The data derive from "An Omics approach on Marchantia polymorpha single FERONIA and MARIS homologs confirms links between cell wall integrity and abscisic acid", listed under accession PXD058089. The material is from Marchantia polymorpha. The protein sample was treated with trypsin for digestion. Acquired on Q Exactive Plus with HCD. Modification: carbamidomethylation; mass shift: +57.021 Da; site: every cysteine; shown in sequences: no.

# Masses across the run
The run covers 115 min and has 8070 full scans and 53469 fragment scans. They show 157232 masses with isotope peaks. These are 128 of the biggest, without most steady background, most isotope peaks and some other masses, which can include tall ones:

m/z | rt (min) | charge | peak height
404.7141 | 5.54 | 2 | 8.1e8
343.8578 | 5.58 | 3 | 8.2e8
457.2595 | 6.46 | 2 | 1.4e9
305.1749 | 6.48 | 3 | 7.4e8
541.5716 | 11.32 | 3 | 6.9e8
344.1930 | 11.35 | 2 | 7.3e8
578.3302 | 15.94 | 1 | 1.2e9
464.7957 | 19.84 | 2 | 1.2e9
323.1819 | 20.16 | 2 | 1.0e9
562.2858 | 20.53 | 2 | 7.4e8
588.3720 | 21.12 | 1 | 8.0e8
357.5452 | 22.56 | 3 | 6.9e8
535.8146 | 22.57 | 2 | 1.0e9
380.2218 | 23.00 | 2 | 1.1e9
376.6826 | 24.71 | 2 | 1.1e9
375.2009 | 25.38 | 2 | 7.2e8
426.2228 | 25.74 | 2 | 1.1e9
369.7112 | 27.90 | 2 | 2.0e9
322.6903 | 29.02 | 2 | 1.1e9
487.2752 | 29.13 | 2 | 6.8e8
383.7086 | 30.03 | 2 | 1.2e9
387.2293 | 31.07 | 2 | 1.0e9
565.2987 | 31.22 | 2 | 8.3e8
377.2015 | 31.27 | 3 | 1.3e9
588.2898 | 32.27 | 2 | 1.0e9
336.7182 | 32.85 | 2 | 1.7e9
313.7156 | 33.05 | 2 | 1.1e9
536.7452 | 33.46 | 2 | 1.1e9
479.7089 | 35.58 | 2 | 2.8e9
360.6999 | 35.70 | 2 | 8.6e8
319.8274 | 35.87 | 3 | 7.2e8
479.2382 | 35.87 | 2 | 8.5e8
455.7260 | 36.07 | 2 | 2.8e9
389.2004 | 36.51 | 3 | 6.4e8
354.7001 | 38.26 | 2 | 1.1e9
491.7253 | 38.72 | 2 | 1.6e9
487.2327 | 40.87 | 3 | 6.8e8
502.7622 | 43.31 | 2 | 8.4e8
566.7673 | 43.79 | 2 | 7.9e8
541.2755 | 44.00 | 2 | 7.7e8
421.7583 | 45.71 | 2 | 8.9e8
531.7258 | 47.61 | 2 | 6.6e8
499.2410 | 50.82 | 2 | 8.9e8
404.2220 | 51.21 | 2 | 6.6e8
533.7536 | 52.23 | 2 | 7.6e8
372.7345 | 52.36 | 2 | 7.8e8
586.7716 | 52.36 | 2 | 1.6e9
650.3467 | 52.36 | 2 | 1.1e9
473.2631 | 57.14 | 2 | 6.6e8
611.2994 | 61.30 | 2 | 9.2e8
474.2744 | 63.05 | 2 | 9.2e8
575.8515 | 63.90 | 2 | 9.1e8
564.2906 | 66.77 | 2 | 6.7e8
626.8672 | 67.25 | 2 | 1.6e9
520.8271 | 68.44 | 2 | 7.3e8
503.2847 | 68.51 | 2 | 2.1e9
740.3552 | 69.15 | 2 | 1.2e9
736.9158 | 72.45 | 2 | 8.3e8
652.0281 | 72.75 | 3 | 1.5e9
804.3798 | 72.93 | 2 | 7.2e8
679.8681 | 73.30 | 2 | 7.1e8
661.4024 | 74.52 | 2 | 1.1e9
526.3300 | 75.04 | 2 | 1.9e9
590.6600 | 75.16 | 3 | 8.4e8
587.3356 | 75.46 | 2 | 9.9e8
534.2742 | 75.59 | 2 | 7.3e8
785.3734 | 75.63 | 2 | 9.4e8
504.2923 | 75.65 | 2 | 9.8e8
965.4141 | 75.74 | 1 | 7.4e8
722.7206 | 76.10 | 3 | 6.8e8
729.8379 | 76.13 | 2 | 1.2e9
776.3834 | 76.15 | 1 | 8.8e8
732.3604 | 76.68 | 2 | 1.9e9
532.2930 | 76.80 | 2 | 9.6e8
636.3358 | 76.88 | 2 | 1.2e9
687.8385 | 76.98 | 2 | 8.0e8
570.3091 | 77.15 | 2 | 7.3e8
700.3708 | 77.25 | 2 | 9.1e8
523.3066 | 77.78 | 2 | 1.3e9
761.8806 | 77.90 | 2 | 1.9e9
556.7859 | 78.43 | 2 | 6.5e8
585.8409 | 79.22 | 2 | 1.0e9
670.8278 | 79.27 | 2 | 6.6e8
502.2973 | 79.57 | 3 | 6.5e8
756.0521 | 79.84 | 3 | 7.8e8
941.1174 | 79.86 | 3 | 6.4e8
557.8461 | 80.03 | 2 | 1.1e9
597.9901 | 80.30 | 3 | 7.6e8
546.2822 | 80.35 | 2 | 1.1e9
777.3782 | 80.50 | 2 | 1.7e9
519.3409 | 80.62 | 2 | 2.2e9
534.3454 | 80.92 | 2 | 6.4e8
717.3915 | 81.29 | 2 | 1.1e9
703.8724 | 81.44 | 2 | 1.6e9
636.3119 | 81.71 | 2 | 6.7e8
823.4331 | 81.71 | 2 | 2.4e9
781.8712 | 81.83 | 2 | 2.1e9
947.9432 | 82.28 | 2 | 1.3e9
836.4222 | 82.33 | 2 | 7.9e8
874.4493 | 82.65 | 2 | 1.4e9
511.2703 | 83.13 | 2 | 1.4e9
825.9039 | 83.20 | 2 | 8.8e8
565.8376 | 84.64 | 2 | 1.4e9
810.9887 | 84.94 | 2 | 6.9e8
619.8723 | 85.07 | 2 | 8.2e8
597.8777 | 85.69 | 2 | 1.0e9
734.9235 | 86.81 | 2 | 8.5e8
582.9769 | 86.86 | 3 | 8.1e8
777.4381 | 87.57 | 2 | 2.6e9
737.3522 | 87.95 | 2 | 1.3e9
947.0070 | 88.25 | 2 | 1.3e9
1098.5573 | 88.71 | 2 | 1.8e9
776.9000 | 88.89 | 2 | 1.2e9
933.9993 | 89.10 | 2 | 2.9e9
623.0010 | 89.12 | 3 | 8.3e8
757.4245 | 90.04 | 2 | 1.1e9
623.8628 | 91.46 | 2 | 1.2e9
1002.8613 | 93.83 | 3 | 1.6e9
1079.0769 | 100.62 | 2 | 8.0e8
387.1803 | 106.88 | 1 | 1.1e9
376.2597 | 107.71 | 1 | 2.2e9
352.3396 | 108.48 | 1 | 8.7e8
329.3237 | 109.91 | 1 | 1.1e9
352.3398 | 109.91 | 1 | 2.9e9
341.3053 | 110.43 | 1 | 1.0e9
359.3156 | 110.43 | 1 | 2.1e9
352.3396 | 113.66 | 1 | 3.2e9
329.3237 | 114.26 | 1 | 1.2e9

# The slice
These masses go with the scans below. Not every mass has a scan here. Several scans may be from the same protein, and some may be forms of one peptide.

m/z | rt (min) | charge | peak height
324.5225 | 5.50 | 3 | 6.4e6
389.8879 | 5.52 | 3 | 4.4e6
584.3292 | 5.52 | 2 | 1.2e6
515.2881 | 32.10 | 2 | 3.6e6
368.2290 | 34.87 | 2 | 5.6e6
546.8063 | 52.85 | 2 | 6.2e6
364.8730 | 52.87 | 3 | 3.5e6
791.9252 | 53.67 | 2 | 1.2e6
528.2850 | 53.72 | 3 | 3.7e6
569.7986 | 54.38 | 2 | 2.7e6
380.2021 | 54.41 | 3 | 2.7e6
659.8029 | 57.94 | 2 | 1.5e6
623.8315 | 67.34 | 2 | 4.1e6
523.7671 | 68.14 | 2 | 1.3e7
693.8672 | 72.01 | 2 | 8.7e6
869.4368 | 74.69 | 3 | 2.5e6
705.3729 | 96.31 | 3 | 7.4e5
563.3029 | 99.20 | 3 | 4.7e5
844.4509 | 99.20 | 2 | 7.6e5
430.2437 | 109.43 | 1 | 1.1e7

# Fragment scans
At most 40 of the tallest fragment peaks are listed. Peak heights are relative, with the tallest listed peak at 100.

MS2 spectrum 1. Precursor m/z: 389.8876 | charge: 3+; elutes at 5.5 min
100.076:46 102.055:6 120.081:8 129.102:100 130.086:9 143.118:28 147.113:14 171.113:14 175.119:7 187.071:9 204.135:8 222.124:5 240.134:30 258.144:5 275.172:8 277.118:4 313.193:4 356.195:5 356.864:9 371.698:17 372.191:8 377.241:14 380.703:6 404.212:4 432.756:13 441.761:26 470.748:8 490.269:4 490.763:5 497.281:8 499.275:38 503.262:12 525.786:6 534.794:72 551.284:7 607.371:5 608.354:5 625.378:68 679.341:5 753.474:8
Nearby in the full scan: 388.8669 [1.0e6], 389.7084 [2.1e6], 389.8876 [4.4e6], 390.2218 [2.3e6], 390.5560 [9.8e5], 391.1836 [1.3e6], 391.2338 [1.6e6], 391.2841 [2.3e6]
Match: VADEKPRPAGK
Match confidence: 0.99
Annotated peaks: y1 147.113, y2 204.135, y3 275.172, y6 625.378, y6(2+) 313.193, y7 753.474, y7(2+) 377.241, y8(2+) 441.761, y9(2+) 499.275, y10(2+) 534.794, y10(3+) 356.864, b2 171.113, y1-18 129.102, y1-17 130.086, y6-17 608.354, y8-18(2+) 432.756, y9-18(2+) 490.269, y9-17(2+) 490.763, y10-18(2+) 525.786, a2 143.118, a3 258.144, int. AD 187.071, Imm-E 102.055

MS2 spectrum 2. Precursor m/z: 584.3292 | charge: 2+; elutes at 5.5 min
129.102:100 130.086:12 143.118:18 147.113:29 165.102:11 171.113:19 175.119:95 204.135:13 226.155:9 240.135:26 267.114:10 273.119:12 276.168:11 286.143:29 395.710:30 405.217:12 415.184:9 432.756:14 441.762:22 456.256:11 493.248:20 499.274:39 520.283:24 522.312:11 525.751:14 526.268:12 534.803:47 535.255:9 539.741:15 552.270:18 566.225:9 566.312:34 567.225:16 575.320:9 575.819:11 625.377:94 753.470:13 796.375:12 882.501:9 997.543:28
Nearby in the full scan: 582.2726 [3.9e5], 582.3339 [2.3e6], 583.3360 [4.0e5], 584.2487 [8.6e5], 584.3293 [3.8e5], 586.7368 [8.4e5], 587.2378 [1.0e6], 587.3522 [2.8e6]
The same neutral mass as scan 1, in a different charge state and at about the same time. The peaks in common include that scan's b2, y1, y2, y6, y7, y8(2+), y9(2+) and y10(2+).
Match: VADEKPRPAGK
Match confidence: 0.99
Annotated peaks: y1 147.113, y2 204.135, y6 625.377, y7 753.470, y8(2+) 441.762, y9 997.543, y9(2+) 499.274, y10(2+) 534.803, b2 171.113, b3 286.143, b4 415.184, y1-18 129.102, y1-17 130.086, y8-18(2+) 432.756, a2 143.118, p-18(2+) 575.320, p-17(2+) 575.819, int. KP 226.155

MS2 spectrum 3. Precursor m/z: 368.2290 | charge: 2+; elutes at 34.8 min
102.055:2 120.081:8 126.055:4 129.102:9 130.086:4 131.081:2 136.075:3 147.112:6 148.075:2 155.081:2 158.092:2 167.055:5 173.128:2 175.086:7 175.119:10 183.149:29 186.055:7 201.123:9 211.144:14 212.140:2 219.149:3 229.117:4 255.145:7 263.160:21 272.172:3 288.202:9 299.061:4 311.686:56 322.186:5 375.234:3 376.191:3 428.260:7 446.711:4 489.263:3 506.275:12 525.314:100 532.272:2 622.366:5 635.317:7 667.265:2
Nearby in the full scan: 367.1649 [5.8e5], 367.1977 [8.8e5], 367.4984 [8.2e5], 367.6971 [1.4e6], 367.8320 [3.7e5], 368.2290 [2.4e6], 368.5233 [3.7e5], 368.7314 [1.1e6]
Match: LPPGVPR
Match confidence: 0.90
Annotated peaks: y1 175.119, y2 272.172, y4 428.260, y5 525.314, y5(2+) 263.160, y6 622.366, y6(2+) 311.686, b2 211.144, y1-17 158.092, y2-17 255.145, a2 183.149, int. PG 155.081

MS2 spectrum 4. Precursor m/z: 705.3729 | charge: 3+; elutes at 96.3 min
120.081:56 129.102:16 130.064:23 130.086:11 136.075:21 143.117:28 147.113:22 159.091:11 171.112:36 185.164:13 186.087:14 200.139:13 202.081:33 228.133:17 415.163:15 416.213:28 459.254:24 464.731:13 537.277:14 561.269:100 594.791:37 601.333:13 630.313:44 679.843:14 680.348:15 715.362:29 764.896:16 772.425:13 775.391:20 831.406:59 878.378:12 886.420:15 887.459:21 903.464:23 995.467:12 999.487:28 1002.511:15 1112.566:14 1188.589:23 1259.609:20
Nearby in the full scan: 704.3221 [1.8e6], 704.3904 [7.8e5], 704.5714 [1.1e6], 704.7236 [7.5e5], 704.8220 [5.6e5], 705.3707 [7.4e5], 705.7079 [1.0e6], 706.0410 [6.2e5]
Match: IPDLMFNPALVQTIPGMEK
Match confidence: 0.90
Annotated peaks: y1 147.113, y5 561.269, y7 775.391, y8 903.464, y9 1002.511, b7 831.406, b9 999.487, b10 1112.566, y1-18 129.102, y1-17 130.086, y8-17 886.420, int. PGME 415.163, Imm-F 120.081

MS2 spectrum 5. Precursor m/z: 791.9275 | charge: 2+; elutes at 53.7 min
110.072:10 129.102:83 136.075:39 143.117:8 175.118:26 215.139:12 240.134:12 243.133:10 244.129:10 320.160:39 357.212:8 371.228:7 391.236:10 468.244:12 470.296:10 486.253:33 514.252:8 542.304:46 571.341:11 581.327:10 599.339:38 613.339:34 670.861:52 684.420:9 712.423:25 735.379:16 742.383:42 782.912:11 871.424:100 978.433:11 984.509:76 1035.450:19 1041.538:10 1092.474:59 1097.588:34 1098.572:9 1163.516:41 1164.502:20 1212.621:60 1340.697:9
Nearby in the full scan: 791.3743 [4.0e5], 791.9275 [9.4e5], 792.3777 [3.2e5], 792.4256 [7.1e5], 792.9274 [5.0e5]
Match: LEKDLIEEAPQAAR
Match confidence: 0.99
Annotated peaks: y1 175.118, y5 542.304, y6 613.339, y7 742.383, y8 871.424, y9 984.509, y10 1097.588, y11 1212.621, y12 1340.697, y12(2+) 670.861, y13(2+) 735.379, b2 243.133, b3 371.228, b4 486.253, b5 599.339, b6 712.423, b9 1041.538, b4-18 468.244, b5-18 581.327, a2 215.139, a5 571.341, p-18(2+) 782.912, int. KD 244.129, int. KDL 357.212, int. KDLI 470.296

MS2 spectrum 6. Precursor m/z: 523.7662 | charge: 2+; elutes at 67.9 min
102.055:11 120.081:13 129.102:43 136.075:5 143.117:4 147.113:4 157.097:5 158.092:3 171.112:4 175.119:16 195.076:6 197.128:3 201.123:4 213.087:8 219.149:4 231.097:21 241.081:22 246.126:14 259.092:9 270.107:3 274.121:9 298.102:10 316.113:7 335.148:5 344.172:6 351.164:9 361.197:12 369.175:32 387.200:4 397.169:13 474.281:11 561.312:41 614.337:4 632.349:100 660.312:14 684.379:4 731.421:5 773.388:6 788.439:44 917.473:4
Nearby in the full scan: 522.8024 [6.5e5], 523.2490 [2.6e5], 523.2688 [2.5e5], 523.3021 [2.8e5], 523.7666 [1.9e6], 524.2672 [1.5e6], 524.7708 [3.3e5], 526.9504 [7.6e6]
Match: EEGVASLWR
Match confidence: 0.99
Annotated peaks: y1 175.119, y2 361.197, y3 474.281, y4 561.312, y5 632.349, y6 731.421, y7 788.439, y8 917.473, b2 259.092, b3 316.113, y1-17 158.092, y2-17 344.172, y5-18 614.337, b2-18 241.081, b3-18 298.102, b4-18 397.169, a1 102.055, a2 231.097, int. GV-28 129.102, int. VA-28 143.117, int. GV 157.097, int. VA 171.112, int. SL 201.123, int. SLW 387.200

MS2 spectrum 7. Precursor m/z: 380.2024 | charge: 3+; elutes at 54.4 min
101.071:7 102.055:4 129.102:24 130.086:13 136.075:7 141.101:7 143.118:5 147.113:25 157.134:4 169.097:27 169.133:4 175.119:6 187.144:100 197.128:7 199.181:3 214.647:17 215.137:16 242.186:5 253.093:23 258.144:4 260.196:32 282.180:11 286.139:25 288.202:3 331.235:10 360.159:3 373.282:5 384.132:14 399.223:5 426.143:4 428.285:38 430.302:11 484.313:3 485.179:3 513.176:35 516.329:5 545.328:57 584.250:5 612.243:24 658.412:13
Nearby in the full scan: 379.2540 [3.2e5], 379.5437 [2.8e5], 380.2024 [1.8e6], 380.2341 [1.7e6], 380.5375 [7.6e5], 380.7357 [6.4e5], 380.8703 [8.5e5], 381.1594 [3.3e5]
Match: DHMEVVPALK
Match confidence: 0.99
Annotated peaks: y1 147.113, y2 260.196, y3 331.235, y4 428.285, y4(2+) 214.647, b2 253.093, b3 384.132, b4 513.176, b5 612.243, y1-18 129.102, y1-17 130.086, y2-18 242.186, a4 485.179, a5 584.250, int. PAL 282.180, int. MEV 360.159, Imm-E 102.055

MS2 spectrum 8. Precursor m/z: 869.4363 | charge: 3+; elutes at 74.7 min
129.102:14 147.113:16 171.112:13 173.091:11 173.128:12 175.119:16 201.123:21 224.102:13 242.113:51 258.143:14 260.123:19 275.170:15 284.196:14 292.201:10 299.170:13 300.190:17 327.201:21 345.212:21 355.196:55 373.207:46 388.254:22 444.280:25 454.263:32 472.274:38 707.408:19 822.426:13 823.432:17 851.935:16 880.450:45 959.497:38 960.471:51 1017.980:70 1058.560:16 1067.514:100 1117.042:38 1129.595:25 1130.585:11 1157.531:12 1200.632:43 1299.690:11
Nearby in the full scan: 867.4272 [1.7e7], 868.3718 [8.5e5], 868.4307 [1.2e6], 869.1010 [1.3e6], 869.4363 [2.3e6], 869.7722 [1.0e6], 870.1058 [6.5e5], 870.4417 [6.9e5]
Match: ATSLVVDCGGGSTTVAAVHDGYVLQK as its M+1 isotope
Match confidence: 0.99
Annotated peaks: y1 147.113, y2 275.170, y3 388.254, y6 707.408, y7 822.426, y8 959.497, y9 1058.560, y10 1129.595, y11 1200.632, y12 1299.690, y16(2+) 823.432, y17(2+) 851.935, y18(2+) 880.450, y19(2+) 960.471, y20(2+) 1017.980, y21(2+) 1067.514, y22(2+) 1117.042, b2 173.091, b3 260.123, b4 373.207, b5 472.274, y1-18 129.102, y2-17 258.143, b3-18 242.113, b4-18 355.196, b5-18 454.263, a4 345.212, a5 444.280, int. VA 171.112, int. SL-28 173.128, int. SL 201.123, int. SLV 300.190

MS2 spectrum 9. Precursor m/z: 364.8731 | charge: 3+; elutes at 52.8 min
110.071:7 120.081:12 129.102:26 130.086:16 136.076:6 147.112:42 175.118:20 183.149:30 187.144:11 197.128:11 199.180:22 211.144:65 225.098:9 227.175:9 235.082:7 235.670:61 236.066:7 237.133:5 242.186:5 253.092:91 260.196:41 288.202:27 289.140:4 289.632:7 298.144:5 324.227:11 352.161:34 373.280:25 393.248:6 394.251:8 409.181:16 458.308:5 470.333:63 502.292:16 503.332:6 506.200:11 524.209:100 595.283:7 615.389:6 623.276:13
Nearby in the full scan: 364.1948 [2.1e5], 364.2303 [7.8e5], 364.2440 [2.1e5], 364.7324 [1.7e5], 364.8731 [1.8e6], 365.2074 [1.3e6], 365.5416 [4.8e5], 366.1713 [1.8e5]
Match: DHVGDVPLIK
Match confidence: 0.99
Annotated peaks: y1 147.112, y2 260.196, y3 373.280, y3(2+) 187.144, y4 470.333, y4(2+) 235.670, b2 253.092, b3 352.161, b4 409.181, b5 524.209, b6 623.276, y1-18 129.102, y1-17 130.086, y2-18 242.186, b2-18 235.082, b5-18 506.200, a2 225.098, a6 595.283, int. PL-28 183.149, int. VP 197.128, int. LI-28 199.180, int. PL 211.144, int. LI 227.175, int. HV 237.133, int. PLI 324.227, Imm-H 110.071

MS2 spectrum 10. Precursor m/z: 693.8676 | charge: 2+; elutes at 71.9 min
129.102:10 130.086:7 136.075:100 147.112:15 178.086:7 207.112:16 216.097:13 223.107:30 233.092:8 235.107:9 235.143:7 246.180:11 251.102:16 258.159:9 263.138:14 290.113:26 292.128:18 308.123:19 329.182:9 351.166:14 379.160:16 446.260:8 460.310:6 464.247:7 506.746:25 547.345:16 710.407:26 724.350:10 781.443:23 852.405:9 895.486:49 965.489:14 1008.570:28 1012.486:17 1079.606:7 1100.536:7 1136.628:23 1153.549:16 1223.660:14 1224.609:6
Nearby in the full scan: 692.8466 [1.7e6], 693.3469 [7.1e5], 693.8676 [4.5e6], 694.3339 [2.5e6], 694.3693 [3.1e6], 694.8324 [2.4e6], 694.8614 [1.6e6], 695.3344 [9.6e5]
Match: YSGALNAYSTIVK
Match confidence: 0.99
Annotated peaks: y1 147.112, y2 246.180, y4 460.310, y5 547.345, y6 710.407, y7 781.443, y8 895.486, y9 1008.570, y10 1079.606, y11 1136.628, y12 1223.660, b2 251.102, b3 308.123, b4 379.160, y1-18 129.102, y1-17 130.086, b2-18 233.092, b3-18 290.113, a2 223.107, a4 351.166, int. SGA 216.097, int. SGAL 329.182, Imm-Y 136.075
Another precursor seems to contribute: YAGMLQYDGELK, 2+, precursor 694.33. Ions: b2 235.107, b3 292.128, y4 446.260, y6 724.350, y7 852.405, y8 965.489, y10 1153.549

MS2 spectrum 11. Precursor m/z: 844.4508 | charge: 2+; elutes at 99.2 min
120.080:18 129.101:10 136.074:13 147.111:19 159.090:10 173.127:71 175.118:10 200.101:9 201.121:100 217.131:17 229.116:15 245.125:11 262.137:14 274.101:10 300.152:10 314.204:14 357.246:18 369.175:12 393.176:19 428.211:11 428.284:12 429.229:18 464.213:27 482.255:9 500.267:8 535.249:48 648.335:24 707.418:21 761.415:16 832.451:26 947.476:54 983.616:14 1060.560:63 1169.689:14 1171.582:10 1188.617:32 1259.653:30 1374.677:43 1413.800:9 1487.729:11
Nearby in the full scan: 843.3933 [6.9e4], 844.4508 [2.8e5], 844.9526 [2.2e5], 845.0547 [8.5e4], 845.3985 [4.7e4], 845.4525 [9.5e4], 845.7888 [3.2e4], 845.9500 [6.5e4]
Match: SLLDAQLDALIAAMDK
Match confidence: 0.99
Annotated peaks: y1 147.111, y2 262.137, y3 393.176, y4 464.213, y5 535.249, y6 648.335, y7 761.415, y8 832.451, y9 947.476, y10 1060.560, y11 1188.617, y12 1259.653, y13 1374.677, b2 201.121, b3 314.204, b4 429.229, b5 500.267, y1-18 129.101, y11-17 1171.582, b5-18 482.255, a2 173.127, int. AQ 200.101, int. LD 229.116, int. LDA 300.152, int. LDAQ 428.211

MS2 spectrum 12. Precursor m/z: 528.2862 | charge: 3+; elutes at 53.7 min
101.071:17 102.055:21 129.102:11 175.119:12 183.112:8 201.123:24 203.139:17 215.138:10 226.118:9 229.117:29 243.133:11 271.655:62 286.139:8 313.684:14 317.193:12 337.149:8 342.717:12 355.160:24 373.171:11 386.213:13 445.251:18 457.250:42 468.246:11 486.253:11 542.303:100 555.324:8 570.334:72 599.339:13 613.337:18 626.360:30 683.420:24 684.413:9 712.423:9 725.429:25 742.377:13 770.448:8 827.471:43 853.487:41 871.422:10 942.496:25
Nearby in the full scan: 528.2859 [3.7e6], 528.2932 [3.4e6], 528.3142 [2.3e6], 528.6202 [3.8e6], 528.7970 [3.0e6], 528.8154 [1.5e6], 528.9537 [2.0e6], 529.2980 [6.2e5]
Same neutral mass as scan 5, in a different charge state and at about the same time. The peaks in common include scan 5's b4, b5, b6, y1, y5, y6, y7 and y8.
Match: LEKDLIEEAPQAAR
Match confidence: 0.99
Annotated peaks: y1 175.119, y3 317.193, y4 445.251, y5 542.303, y5(2+) 271.655, y6 613.337, y7 742.377, y8 871.422, b2 243.133, b4 486.253, b5 599.339, b6 712.423, b4-18 468.246, a2 215.138, Imm-Q 101.071, Imm-E 102.055
Another precursor seems to contribute: LDGSILANPR, 2+, precursor 528.30. Ions: b2 229.117, b3 286.139, b4 373.171, y3 386.213, y4 457.250, y5 570.334, y6 683.420, y7 770.448, y8 827.471, y9 942.496

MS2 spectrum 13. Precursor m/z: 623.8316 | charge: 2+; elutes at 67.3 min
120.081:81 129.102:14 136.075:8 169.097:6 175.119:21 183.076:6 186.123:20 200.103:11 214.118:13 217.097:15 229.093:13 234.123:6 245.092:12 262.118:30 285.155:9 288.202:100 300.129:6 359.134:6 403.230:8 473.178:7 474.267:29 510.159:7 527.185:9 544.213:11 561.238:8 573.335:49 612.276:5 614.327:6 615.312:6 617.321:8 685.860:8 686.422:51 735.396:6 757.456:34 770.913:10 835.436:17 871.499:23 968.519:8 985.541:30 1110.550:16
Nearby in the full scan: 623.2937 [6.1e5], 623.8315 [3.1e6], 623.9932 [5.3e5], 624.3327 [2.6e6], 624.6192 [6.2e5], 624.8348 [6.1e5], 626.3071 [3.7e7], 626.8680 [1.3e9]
Match: FNNNALVADIR
Match confidence: 0.99
Annotated peaks: y1 175.119, y2 288.202, y3 403.230, y4 474.267, y5 573.335, y6 686.422, y7 757.456, y8 871.499, y9 985.541, b2 262.118, b5 561.238, y9-17 968.519, b2-17 245.092, b3-17 359.134, b4-17 473.178, b5-17 544.213, a2 234.123, p-17(2+) 615.312, int. NN 229.093, int. NNA 300.129, Imm-F 120.081

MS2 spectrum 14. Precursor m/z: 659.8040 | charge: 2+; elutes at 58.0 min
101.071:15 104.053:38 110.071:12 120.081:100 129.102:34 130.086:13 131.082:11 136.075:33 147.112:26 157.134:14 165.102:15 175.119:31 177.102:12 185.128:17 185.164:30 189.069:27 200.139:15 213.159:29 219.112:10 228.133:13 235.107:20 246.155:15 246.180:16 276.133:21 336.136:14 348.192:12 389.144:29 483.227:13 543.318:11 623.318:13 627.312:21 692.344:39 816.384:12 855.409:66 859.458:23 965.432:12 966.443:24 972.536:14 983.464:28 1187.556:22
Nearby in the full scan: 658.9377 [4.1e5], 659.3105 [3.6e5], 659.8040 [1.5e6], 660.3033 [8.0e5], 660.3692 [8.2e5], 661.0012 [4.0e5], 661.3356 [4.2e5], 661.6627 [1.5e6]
Match: MGFQYSTEEVK
Match confidence: 0.99
Annotated peaks: y1 147.112, y2 246.180, y6 692.344, y7 855.409, y8 983.464, y10 1187.556, b2 189.069, b3 336.136, y1-18 129.102, y1-17 130.086, y8-17 966.443, y8-18(2+) 483.227, int. FQ 276.133, Imm-Q 101.071, Imm-M 104.053, Imm-F 120.081, Imm-Y 136.075

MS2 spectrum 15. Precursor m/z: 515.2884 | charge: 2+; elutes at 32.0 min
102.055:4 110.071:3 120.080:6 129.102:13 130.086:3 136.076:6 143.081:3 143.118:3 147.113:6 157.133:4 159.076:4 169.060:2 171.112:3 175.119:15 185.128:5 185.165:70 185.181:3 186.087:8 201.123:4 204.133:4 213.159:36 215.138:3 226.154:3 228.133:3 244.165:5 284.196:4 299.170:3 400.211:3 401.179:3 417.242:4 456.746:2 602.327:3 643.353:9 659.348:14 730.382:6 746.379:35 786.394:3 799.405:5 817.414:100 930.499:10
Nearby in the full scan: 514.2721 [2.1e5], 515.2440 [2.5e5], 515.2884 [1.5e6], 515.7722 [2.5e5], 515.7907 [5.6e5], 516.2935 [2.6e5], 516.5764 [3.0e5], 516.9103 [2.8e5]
Match: VLASGNAIER
Match confidence: 0.99
Annotated peaks: y1 175.119, y3 417.242, y5 602.327, y6 659.348, y7 746.379, y8 817.414, y9 930.499, b2 213.159, b3 284.196, y8-18 799.405, y9-18(2+) 456.746, a2 185.165, int. LA-28 157.133, int. AS 159.076, int. LA 185.128, int. NA 186.087, int. NAI 299.170, Imm-E 102.055

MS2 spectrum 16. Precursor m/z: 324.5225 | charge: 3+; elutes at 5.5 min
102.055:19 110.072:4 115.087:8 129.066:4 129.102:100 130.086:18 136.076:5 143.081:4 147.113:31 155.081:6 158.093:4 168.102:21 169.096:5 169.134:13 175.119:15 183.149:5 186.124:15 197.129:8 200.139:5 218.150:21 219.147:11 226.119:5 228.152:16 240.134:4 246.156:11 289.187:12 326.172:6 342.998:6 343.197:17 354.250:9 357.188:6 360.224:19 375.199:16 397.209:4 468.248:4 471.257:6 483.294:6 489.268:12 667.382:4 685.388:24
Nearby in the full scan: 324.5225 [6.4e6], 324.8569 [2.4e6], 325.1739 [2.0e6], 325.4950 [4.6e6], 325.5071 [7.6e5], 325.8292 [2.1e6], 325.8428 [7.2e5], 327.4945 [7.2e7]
Match: TGKPVEAAAK
Match confidence: 0.99
Annotated peaks: y1 147.113, y2 218.150, y3 289.187, y4 360.224, y5 489.268, y7 685.388, y7(2+) 343.197, b5 483.294, y1-18 129.102, y1-17 130.086, y2-18 200.139, y5-18 471.257, y7-18 667.382, int. PVE 326.172, int. PVEA 397.209, int. PVEAA 468.248, Imm-E 102.055

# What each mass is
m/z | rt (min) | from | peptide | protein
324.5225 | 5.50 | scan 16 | TGKPVEAAAK | Actin-related protein 4 (A0A2R6WRM8)
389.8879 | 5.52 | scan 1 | VADEKPRPAGK | Uncoupling protein (A0A176VIK5)
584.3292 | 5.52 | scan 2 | VADEKPRPAGK | Uncoupling protein (A0A176VIK5)
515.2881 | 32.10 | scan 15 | VLASGNAIER | Actin-related protein 4 (A0A2R6WRM8)
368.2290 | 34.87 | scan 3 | LPPGVPR | Uncoupling protein (A0A176VIK5)
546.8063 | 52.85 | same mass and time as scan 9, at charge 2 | DHVGDVPLIK | Uncoupling protein (A0A176VIK5)
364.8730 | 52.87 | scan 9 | DHVGDVPLIK | Uncoupling protein (A0A176VIK5)
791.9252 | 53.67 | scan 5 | LEKDLIEEAPQAAR | Actin-related protein 4 (A0A2R6WRM8)
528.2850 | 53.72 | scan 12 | LEKDLIEEAPQAAR | Actin-related protein 4 (A0A2R6WRM8)
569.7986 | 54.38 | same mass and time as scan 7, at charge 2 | DHMEVVPALK | Actin-related protein 4 (A0A2R6WRM8)
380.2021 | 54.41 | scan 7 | DHMEVVPALK | Actin-related protein 4 (A0A2R6WRM8)
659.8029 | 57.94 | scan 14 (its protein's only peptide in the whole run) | MGFQYSTEEVK | Cathepsin propeptide inhibitor domain-containing protein (A0A176WSD5) (rests on one peptide)
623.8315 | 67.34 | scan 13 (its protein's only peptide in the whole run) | FNNNALVADIR | DUF7731 domain-containing protein (A0A176VJN0) (rests on one peptide)
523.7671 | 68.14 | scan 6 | EEGVASLWR | Uncoupling protein (A0A176VIK5)
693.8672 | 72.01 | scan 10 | YSGALNAYSTIVK | Uncoupling protein (A0A176VIK5)
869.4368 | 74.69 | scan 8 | ATSLVVDCGGGSTTVAAVHDGYVLQK as its M+1 isotope | Actin-related protein 4 (A0A2R6WRM8)
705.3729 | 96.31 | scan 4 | IPDLMFNPALVQTIPGMEK | Actin-related protein 4 (A0A2R6WRM8)
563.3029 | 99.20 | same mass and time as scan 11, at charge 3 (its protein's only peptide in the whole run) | SLLDAQLDALIAAMDK | glucan endo-1,3-beta-D-glucosidase (A0A176WJ23) (rests on one peptide)
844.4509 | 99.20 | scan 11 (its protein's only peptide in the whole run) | SLLDAQLDALIAAMDK | glucan endo-1,3-beta-D-glucosidase (A0A176WJ23) (rests on one peptide)
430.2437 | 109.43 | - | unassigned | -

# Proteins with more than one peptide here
- Scans 1, 2, 3, 6, 9 and 10: 5 peptides of Uncoupling protein (AXG93_154s1840, A0A176VIK5). These scans cover residues 137-147, 208-216, 247-256, 288-294 and 296-308 of its 480 residues.
- Scans 4, 5, 7, 8, 12, 15 and 16: 6 peptides of Actin-related protein 4 (MARPO_0063s0059, A0A2R6WRM8). These scans cover residues 69-78, 96-105, 181-206, 317-335, 386-399 and 402-411 of its 451 residues.